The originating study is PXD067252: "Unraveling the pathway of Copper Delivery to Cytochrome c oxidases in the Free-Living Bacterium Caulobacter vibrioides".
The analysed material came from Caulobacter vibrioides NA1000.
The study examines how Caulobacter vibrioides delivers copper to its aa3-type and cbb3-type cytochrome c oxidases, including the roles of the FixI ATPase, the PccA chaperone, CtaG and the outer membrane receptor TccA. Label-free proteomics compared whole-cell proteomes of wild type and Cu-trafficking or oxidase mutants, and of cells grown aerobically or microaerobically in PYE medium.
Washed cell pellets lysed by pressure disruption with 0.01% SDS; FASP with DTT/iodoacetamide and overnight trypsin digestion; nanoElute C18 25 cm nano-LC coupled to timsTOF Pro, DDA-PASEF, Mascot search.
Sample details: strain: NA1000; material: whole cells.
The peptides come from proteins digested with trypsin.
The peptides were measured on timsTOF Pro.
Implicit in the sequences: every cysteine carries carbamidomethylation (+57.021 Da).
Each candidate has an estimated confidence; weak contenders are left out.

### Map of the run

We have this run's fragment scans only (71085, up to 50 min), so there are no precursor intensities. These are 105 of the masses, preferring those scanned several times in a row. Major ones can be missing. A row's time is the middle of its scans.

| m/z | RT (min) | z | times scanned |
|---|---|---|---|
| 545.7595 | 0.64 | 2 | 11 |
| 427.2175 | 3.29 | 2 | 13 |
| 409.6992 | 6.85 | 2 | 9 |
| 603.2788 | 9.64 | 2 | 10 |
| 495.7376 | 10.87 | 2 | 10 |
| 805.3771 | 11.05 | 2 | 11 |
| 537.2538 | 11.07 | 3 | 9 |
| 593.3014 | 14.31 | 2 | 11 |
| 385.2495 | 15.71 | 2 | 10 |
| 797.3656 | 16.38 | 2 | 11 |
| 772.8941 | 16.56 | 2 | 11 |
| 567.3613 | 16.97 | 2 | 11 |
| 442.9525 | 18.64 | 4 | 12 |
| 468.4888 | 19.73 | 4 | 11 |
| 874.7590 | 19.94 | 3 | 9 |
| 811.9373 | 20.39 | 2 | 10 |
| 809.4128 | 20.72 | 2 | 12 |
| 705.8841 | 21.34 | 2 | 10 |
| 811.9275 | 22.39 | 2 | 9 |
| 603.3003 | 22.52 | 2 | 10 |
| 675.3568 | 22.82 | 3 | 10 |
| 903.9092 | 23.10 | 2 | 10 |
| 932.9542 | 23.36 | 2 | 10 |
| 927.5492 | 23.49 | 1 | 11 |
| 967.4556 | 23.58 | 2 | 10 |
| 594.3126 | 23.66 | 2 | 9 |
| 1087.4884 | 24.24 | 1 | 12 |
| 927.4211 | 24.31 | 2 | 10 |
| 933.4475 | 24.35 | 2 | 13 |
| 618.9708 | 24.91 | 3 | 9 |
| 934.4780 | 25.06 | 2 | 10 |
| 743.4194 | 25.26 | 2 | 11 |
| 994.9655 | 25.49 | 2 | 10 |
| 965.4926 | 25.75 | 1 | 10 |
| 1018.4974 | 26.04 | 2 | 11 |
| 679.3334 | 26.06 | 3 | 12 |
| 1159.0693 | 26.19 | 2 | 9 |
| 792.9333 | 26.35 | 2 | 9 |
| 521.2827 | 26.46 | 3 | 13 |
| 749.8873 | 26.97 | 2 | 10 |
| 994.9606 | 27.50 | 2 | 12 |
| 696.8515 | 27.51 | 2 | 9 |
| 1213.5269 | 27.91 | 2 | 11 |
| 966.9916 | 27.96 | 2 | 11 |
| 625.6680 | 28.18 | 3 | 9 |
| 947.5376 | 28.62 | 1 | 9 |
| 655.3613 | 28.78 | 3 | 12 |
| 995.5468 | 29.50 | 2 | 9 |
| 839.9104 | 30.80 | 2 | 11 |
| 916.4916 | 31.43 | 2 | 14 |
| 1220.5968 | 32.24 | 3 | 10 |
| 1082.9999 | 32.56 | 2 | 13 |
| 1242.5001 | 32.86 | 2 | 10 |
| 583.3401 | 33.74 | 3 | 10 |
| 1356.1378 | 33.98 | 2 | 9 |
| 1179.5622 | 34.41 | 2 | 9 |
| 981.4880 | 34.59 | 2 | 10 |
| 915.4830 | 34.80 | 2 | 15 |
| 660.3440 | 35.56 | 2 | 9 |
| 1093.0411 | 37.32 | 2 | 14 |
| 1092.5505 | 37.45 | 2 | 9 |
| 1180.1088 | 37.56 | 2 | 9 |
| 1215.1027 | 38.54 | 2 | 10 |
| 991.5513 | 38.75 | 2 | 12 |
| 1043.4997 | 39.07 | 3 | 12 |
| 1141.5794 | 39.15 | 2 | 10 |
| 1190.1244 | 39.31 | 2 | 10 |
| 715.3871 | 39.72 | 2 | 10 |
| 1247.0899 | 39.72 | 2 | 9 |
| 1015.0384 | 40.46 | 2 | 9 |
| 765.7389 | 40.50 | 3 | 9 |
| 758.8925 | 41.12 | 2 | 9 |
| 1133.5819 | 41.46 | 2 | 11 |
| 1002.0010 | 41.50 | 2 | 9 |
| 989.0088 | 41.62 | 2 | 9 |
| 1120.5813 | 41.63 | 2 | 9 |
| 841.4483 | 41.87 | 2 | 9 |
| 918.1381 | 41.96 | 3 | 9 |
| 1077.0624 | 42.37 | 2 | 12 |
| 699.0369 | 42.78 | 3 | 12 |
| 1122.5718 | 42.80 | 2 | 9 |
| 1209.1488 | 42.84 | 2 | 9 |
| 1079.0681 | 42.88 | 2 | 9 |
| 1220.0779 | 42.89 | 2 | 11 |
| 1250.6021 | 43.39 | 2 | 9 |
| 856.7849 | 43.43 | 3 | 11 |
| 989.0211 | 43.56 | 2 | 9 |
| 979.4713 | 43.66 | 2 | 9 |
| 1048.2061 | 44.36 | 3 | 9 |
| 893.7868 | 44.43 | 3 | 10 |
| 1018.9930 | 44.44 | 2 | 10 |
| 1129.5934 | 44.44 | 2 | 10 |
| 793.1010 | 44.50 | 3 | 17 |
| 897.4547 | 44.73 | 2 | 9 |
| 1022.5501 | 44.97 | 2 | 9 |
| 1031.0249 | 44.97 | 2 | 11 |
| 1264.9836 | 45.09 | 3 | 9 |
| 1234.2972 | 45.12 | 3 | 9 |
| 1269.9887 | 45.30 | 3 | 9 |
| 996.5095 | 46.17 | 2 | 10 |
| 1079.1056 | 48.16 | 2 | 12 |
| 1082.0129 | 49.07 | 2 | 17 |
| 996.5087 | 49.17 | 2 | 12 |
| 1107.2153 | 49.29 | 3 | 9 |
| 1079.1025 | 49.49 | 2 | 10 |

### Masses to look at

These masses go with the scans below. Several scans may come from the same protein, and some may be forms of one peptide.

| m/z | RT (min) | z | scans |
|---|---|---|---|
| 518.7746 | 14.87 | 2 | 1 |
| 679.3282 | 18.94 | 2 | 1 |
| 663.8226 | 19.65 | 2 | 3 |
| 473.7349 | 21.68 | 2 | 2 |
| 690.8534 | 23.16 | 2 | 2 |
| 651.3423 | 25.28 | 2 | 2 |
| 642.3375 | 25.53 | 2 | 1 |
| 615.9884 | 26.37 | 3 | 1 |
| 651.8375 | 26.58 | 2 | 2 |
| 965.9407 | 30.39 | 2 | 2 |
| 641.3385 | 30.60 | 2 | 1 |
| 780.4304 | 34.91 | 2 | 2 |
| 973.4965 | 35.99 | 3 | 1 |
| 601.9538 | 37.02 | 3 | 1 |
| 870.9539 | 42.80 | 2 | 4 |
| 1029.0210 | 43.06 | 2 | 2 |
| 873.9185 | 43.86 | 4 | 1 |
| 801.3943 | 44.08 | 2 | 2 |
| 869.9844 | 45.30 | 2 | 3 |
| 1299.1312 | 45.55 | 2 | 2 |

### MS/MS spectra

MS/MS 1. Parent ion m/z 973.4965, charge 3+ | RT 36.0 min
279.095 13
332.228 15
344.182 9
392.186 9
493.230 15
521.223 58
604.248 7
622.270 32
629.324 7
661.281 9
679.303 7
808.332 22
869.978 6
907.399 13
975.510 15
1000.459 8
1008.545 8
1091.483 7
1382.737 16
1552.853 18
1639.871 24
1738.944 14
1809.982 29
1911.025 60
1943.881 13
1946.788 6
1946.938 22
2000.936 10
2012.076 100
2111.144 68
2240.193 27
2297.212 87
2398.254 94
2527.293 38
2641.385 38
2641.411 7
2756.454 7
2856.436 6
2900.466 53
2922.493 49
Explained peaks: y3 332.228, y14 1382.737, y16 1552.853, y17 1639.871, y18 1738.944, y18 2+ 869.978, y19 1809.982, y20 1911.025, y21 2012.076, y22 2111.144, y23 2240.193, y24 2297.212, y25 2398.254, y26 2527.293, b2 279.095, b3 392.186, b4 521.223, b5 622.270, b7 808.332, b8 907.399, b6-H2O 661.281, b10-H2O 1091.483, a4 493.230, int. LET 344.182
Proposed peptide: YDLETGEVTTAVSGLGGSVRPTPSPDGKK
P(correct): 0.99
Source protein: TolB protein (CCNA_00115, A0A0H3C2S9)

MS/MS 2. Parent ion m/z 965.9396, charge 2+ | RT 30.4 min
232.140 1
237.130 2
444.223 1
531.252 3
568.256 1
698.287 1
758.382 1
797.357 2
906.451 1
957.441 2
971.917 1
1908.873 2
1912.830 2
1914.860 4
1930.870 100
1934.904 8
Explained peaks: y2 232.140, y4 444.223, y5 531.252, y7 758.382, b7 698.287, b8 797.357, p-NH3 2+ 957.441, p 1930.870
Proposed peptide: VHASGDMVNDFQVSPDGR
P(correct): 0.90
Source protein: TolB protein (CCNA_00115, A0A0H3C2S9)

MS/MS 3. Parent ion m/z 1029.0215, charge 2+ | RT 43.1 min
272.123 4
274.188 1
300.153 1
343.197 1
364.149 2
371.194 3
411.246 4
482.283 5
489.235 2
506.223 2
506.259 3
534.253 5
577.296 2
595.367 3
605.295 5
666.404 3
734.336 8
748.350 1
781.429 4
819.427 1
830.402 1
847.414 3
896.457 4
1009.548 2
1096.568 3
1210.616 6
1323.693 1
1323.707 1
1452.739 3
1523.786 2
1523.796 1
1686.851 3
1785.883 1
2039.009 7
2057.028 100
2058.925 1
Explained peaks: y2 274.188, y3 411.246, y4 482.283, y5 595.367, y6 666.404, y7 781.429, y8 896.457, y9 1009.548, y10 1096.568, y11 1210.616, y12 1323.707, y13 1452.739, y14 1523.786, y15 1686.851, y16 1785.883, b3 272.123, b4 371.194, b5 534.253, b6 605.295, b7 734.336, b8 847.414, a4 343.197, a5 506.259, a6 577.296, a8 819.427, p 2057.028, int. AEV 300.153, int. YAE 364.149
Proposed peptide: AAEVYAEINSLDDALAHVR
P(correct): 0.99
Source protein: TolB protein (CCNA_00115, A0A0H3C2S9)

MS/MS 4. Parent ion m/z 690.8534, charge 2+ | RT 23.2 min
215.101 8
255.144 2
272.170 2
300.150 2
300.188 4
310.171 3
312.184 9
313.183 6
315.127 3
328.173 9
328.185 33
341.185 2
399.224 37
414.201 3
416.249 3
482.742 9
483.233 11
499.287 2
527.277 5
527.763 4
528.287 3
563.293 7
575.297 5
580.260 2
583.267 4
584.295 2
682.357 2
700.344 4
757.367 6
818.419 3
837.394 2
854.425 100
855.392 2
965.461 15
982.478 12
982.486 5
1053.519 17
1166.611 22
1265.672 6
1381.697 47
Explained peaks: y2 272.170, y5 563.293, y6 700.344, y7 757.367, y8 854.425, y9 982.486, y10 1053.519, y11 1166.611, y12 1265.672, b2 215.101, b3 328.185, b4 399.224, b5 527.277, b8 818.419, y2-NH3 255.144, y8-NH3 837.394, y9-NH3 965.461, y9-NH3 2+ 483.233, y11-NH3 2+ 575.297, b3-H2O 310.171, a3 300.188, a5 499.287, int. IAQ 313.183
Proposed peptide: DVIAQPGHYGAPR
P(correct): 0.99
Source protein: TolB protein (CCNA_00115, A0A0H3C2S9)

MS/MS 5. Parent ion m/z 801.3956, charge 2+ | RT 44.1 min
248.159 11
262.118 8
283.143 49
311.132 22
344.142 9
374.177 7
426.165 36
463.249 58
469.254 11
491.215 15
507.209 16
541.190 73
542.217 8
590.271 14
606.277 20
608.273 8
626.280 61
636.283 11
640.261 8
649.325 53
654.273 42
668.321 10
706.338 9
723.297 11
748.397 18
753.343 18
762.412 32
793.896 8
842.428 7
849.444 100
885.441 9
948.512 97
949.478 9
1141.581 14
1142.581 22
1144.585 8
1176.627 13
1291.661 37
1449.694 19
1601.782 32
Explained peaks: y2 248.159, y4 463.249, y5 649.325, y6 762.412, y7 849.444, y8 948.512, y10 1176.627, b3 426.165, b4 541.190, b5 654.273, b6 753.343, a2 283.143, a5 626.280, p 1601.782, int. DDI 344.142, int. YDDI 507.209
Proposed peptide: FYDDIVSLWSQTK
P(correct): 0.99
Source protein: TolB protein (CCNA_00115, A0A0H3C2S9)

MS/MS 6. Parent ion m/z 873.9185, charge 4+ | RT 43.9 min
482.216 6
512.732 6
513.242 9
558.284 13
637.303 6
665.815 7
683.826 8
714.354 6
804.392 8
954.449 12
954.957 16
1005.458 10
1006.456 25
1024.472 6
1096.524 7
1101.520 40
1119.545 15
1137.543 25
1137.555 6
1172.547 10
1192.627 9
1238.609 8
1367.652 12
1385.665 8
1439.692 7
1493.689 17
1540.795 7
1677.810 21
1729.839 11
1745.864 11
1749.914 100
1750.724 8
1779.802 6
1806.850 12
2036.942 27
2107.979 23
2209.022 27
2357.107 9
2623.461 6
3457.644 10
Explained peaks: y12 1101.520, y13 1172.547, y15 2+ 665.815, y16 1493.689, y18 1677.810, y19 1806.850, y20 2+ 954.449, y21 2036.942, y22 2107.979, y23 2209.022, b9 1024.472, b9 2+ 512.732, b10 1137.555, b12 1385.665, b9-H2O 1006.456, b10-H2O 1119.545, b12-H2O 1367.652, y20 2+ M+1 954.957
Proposed peptide: QVHWSMGPTLFTAETEALYASAPAADGAGKDDGK
P(correct): 0.90
Source protein: TolB protein (CCNA_00115, A0A0H3C2S9)

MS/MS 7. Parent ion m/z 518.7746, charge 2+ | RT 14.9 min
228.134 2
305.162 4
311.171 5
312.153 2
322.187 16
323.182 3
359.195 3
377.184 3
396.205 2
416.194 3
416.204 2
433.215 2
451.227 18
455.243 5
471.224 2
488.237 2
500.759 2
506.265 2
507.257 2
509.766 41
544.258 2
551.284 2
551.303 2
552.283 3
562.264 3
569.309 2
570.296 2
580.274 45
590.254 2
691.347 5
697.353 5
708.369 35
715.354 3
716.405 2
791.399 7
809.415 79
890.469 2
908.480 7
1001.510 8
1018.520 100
Explained peaks: y2 322.187, y3 451.227, y4 580.274, y5 708.369, y6 809.415, y7 908.480, b2 228.134, b6 715.354, y2-NH3 305.162, y3-H2O 433.215, y4-H2O 562.264, y5-NH3 691.347, y6-H2O 791.399, y6-H2O 2+ 396.205, y7-H2O 890.469, b3-H2O 311.171, b3-NH3 312.153, b6-H2O 697.353, p-H2O 2+ 509.766, int. TKEE 488.237
Proposed peptide: QVTKEEFR
P(correct): 0.99
Source protein: TolB protein (CCNA_00115, A0A0H3C2S9)

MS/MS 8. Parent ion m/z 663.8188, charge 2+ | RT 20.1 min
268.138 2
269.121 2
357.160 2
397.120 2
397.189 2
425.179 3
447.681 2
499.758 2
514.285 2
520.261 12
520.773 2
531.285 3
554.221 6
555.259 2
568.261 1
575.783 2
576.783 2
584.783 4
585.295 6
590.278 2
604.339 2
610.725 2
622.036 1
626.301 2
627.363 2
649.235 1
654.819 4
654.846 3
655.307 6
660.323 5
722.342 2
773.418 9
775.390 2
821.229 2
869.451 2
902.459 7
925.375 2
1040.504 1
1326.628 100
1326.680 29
Explained peaks: none made
Proposed peptide: not identified

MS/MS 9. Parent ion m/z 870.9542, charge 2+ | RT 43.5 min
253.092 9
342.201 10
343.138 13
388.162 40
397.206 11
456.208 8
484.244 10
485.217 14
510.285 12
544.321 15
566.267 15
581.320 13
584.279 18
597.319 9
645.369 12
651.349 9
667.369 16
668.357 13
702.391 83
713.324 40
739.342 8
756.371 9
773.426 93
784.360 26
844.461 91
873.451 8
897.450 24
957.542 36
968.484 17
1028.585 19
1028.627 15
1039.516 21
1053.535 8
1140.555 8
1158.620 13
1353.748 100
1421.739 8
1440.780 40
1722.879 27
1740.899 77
Explained peaks: y5 544.321, y6 645.369, y7 702.391, y8 773.426, y9 844.461, y10 957.542, y11 1028.585, y14 1353.748, y15 1440.780, b4 388.162, b5 485.217, b6 584.279, b7 713.324, b8 784.360, b9 897.450, b10 968.484, b11 1039.516, b6-H2O 566.267, a8 756.371, p 1740.899, int. PVEA 397.206
Proposed peptide: GGWSPVEALAAGTINAAR
P(correct): 0.99
Source protein: TolB protein (CCNA_00115, A0A0H3C2S9)

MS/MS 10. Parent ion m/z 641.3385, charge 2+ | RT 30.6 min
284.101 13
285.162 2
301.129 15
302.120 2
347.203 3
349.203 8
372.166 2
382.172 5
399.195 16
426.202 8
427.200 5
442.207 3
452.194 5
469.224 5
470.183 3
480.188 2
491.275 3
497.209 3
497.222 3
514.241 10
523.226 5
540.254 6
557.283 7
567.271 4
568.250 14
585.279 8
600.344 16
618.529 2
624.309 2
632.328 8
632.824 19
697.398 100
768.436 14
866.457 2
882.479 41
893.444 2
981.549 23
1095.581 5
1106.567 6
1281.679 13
Explained peaks: y3 347.203, y6 600.344, y7 697.398, y7 2+ 349.203, y8 768.436, y9 882.479, y10 981.549, y10 2+ 491.275, y11 1095.581, b2 301.129, b4 514.241, b5 585.279, b2-NH3 284.101, b4-NH3 497.209, b5-H2O 567.271, b5-NH3 568.250, a5 557.283, p-H2O 2+ 632.328, p-NH3 2+ 632.824, int. NVNA 399.195
Proposed peptide: WNVNAPPGVATR
P(correct): 0.99
Source protein: TolB protein (CCNA_00115, A0A0H3C2S9)

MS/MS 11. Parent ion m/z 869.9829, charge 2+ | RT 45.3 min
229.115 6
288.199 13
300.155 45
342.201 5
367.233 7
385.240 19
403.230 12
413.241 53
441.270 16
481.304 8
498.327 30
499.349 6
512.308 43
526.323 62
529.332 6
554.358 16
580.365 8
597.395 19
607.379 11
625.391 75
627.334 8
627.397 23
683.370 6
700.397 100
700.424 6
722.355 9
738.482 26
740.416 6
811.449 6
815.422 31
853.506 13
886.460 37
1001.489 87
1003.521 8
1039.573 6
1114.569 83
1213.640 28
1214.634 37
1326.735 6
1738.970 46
Explained peaks: y2 288.199, y3 403.230, y6 700.397, y7 815.422, y8 886.460, y9 1001.489, y10 1114.569, y11 1213.640, y12 1326.735, b3 300.155, b4 413.241, b5 526.323, b6 625.391, b7 738.482, b8 853.506, b10 1039.573, y6-NH3 683.370, b6-H2O 607.379, a5 498.327, a6 597.395, int. DLL 342.201, int. DLLV 441.270, y11 M+1 1214.634
Proposed peptide: LADLLVLDADPTVDIR
P(correct): 0.99
Source protein: TolB protein (CCNA_00115, A0A0H3C2S9)

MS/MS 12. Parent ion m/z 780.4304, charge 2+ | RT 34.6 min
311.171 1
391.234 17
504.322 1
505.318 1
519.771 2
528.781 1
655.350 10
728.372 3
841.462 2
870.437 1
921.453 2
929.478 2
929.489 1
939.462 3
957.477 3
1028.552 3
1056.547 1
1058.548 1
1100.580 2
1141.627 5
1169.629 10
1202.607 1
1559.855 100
Explained peaks: y3 391.234, y4 504.322, b6 655.350, b9 870.437, b10 957.477, b11 1056.547, b11 2+ 528.781, b12 1169.629, b10-H2O 939.462, b11-H2O 2+ 519.771, a10 929.478, a11 1028.552, a12 1141.627, p 1559.855
Proposed peptide: RVNVADGASSVIPFK
P(correct): 0.90
Source protein: TolB protein (CCNA_00115, A0A0H3C2S9)

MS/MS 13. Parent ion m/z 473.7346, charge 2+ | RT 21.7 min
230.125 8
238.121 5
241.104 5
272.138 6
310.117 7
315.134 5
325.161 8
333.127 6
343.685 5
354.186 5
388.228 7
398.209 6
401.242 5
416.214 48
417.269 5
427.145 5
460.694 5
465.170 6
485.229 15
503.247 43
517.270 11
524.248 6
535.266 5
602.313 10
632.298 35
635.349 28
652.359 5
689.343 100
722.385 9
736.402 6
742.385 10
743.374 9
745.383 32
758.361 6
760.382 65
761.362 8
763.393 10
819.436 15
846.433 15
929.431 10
Explained peaks: y4 416.214, y5 503.247, y6 602.313, y7 689.343, y8 760.382, y5-H2O 485.229, a2 230.125
Proposed peptide: WASVSPDGK
P(correct): 0.99
Source protein: TolB protein (CCNA_00115, A0A0H3C2S9)

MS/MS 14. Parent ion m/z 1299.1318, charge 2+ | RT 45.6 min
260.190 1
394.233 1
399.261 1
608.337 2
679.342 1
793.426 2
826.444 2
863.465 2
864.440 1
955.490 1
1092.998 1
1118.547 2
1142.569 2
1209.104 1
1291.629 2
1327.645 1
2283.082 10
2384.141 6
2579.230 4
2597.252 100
Explained peaks: y5 679.342, y7 863.465, y20 2283.082, y21 2384.141, b8 826.444, b9 955.490, b10 1118.547, p 2597.252
Proposed peptide: NVTPGPIFEYAQDSNTALFDIER
P(correct): 0.90
Source protein: TolB protein (CCNA_00115, A0A0H3C2S9)

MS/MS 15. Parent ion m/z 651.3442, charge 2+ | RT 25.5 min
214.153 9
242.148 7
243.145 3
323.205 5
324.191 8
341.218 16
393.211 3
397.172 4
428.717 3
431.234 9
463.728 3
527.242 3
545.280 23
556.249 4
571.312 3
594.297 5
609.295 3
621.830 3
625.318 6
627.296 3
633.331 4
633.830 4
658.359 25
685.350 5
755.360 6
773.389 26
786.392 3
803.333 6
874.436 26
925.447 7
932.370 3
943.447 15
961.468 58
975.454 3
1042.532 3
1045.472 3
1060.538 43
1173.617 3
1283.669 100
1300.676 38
Explained peaks: y4 431.234, y5 545.280, y6 658.359, y7 773.389, y8 874.436, y9 961.468, y10 1060.538, y11 1173.617, b2 242.148, b3 341.218, y8-H2O 2+ 428.717, y9-H2O 943.447, y10-H2O 1042.532, b3-H2O 323.205, b3-NH3 324.191, b6-NH3 627.296, a2 214.153
Proposed peptide: QLVSTDLNGQAR
P(correct): 0.99
Source protein: TolB protein (CCNA_00115, A0A0H3C2S9)

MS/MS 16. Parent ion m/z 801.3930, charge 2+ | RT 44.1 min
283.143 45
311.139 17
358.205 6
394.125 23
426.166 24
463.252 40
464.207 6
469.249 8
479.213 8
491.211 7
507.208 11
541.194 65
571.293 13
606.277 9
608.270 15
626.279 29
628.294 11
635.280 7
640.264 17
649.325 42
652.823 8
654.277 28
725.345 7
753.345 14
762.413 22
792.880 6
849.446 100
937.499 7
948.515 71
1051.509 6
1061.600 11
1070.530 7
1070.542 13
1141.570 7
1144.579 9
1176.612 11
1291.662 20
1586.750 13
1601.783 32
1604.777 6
Same precursor as scan 5 and at about the same time. The peaks in common include that scan's b4, b5, b6, y4, y5, y6, y7 and y8.
Explained peaks: y4 463.252, y5 649.325, y6 762.413, y7 849.446, y8 948.515, y9 1061.600, y11 1291.662, b2 311.139, b3 426.166, b4 541.194, b5 654.277, b6 753.345, y3-H2O 358.205, a2 283.143, a5 626.279, p-NH3 2+ 792.880, p 1601.783, int. YDD 394.125, int. YDDI 507.208
Proposed peptide: FYDDIVSLWSQTK
P(correct): 0.99
Source protein: TolB protein (CCNA_00115, A0A0H3C2S9)

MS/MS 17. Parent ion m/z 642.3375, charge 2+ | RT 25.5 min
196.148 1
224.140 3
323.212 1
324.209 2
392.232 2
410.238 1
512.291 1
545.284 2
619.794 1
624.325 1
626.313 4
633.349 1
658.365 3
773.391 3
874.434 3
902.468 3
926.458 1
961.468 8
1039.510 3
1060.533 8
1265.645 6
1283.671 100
Explained peaks: none made
Proposed peptide: unassigned

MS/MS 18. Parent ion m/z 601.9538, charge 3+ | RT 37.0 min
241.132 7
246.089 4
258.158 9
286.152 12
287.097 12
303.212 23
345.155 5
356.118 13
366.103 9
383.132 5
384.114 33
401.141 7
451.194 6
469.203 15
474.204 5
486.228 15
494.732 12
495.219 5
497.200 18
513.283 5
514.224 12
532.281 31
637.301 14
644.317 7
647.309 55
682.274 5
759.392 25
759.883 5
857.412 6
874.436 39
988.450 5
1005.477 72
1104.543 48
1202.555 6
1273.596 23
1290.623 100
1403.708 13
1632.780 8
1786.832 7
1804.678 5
Explained peaks: y2 303.212, y5 532.281, y6 647.309, y8 874.436, y9 1005.477, y10 1104.543, y11 1290.623, y12 1403.708, y14 1632.780, b4 287.097, b5 401.141, b6 514.224, y8-NH3 857.412, y9-NH3 988.450, y9-NH3 2+ 494.732, y11-NH3 1273.596, y11-NH3 2+ 637.301, b5-H2O 383.132, b5-NH3 384.114, b6-NH3 497.200, a6 486.228, int. MN 246.089, int. MNLD 474.204, int. NIWV 513.283
Proposed peptide: GGGDNIWVMNLDGGDKR
P(correct): 0.99
Source protein: TolB protein (CCNA_00115, A0A0H3C2S9)

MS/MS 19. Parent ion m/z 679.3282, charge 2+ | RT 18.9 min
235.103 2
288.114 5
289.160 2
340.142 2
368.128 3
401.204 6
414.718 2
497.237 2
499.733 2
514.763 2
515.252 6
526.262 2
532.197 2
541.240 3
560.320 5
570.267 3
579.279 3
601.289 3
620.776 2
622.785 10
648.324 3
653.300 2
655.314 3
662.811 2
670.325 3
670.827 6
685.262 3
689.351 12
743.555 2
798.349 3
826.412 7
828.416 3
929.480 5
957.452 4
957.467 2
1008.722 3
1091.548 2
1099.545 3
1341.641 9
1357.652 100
Explained peaks: y3 289.160, y6 560.320, y7 689.351, y8 826.412, y9 957.452, y11 2+ 579.279, y12 2+ 622.785, b4 401.204, b7 798.349, y11-H2O 2+ 570.267, p-H2O 2+ 670.325, p-NH3 2+ 670.827, p 1357.652, int. AMH 340.142
Proposed peptide: LSEAMHETAVGGR
P(correct): 0.99
Source protein: Sensory/regulatory protein RpfC (CCNA_03326, A0A0H3CC19)

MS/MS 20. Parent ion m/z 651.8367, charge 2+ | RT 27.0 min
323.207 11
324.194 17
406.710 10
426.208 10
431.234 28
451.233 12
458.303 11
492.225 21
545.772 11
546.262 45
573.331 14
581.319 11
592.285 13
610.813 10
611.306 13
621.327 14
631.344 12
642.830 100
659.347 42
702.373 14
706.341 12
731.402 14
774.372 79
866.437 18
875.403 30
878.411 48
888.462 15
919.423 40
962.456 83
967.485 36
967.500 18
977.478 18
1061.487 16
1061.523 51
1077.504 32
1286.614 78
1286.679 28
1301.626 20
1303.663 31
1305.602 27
Compared with scan 15, this peptide measures about 0.98 Da heavier. The peaks in common include scan 15's y4. Shifted by that mass: scan 15's y5 to 546.262, y6 to 659.347, y7 to 774.372, y9 to 962.456, y10 to 1061.523.
Explained peaks: y4 431.234, y5 546.262, y6 659.347, y7 774.372, y9 962.456, y10 1061.523, b3-H2O 323.207, b3-NH3 324.194, p-H2O 2+ 642.830
Proposed peptide: QLVSTDLN[+0.9840]GQAR
P(correct): 0.98
Source protein: TolB protein (CCNA_00115, A0A0H3C2S9)

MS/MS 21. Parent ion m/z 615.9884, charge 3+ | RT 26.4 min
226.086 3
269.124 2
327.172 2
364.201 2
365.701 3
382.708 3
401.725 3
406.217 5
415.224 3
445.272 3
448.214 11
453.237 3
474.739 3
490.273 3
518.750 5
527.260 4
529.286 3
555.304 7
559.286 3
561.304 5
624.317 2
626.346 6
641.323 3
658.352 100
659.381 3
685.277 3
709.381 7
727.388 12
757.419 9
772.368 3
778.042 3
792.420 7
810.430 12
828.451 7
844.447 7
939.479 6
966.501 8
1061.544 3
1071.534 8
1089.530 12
Explained peaks: y4 448.214, y5 561.304, y6 658.352, y7 757.419, y8 844.447, b5 555.304, b6 626.346, b7 727.388, b7 2+ 364.201, b8 828.451, b11 1089.530, y6-NH3 641.323, b7-H2O 709.381, b8-H2O 810.430, b8-NH3 2+ 406.217, b11-H2O 1071.534, a11 1061.544
Proposed peptide: RPVMAATTSSSVPLSGER
P(correct): 0.99
Source protein: Protease HtpX homolog (htpX, B8H051)

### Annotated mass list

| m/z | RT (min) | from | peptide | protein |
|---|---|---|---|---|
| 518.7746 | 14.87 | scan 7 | QVTKEEFR | TolB protein (A0A0H3C2S9) |
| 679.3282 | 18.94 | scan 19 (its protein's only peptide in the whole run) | LSEAMHETAVGGR | Sensory/regulatory protein RpfC (A0A0H3CC19) (rests on one peptide) |
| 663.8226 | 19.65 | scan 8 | not assigned | - |
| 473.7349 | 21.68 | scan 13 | WASVSPDGK | TolB protein (A0A0H3C2S9) |
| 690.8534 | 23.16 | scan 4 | DVIAQPGHYGAPR | TolB protein (A0A0H3C2S9) |
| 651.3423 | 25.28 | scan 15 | QLVSTDLNGQAR | TolB protein (A0A0H3C2S9) |
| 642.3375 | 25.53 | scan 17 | not assigned | - |
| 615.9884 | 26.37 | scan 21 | RPVMAATTSSSVPLSGER | htpX |
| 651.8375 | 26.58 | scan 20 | QLVSTDLN[+0.9840]GQAR | TolB protein (A0A0H3C2S9) |
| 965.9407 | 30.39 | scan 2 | VHASGDMVNDFQVSPDGR | TolB protein (A0A0H3C2S9) |
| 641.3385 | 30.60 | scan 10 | WNVNAPPGVATR | TolB protein (A0A0H3C2S9) |
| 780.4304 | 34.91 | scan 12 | RVNVADGASSVIPFK | TolB protein (A0A0H3C2S9) |
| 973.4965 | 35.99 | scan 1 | YDLETGEVTTAVSGLGGSVRPTPSPDGKK | TolB protein (A0A0H3C2S9) |
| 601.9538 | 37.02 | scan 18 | GGGDNIWVMNLDGGDKR | TolB protein (A0A0H3C2S9) |
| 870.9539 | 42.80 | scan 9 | GGWSPVEALAAGTINAAR | TolB protein (A0A0H3C2S9) |
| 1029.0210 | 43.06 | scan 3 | AAEVYAEINSLDDALAHVR | TolB protein (A0A0H3C2S9) |
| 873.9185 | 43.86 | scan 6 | QVHWSMGPTLFTAETEALYASAPAADGAGKDDGK | TolB protein (A0A0H3C2S9) |
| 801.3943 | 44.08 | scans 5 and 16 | FYDDIVSLWSQTK | TolB protein (A0A0H3C2S9) |
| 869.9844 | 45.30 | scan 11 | LADLLVLDADPTVDIR | TolB protein (A0A0H3C2S9) |
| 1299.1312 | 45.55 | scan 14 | NVTPGPIFEYAQDSNTALFDIER | TolB protein (A0A0H3C2S9) |

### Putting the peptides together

- Scans 1, 2, 3, 4, 5, 6, 7, 9, 10, 11, 12, 13, 14, 15, 16, 18 and 20: 15 peptides of TolB protein (CCNA_00115, A0A0H3C2S9). These scans cover residues 46-57, 127-151, 224-275, 341-355, 384-392, 461-473, 542-553, 555-572, 624-657, 811-829, 895-907, 1005-1022 and 1038-1053 of its 1109 residues.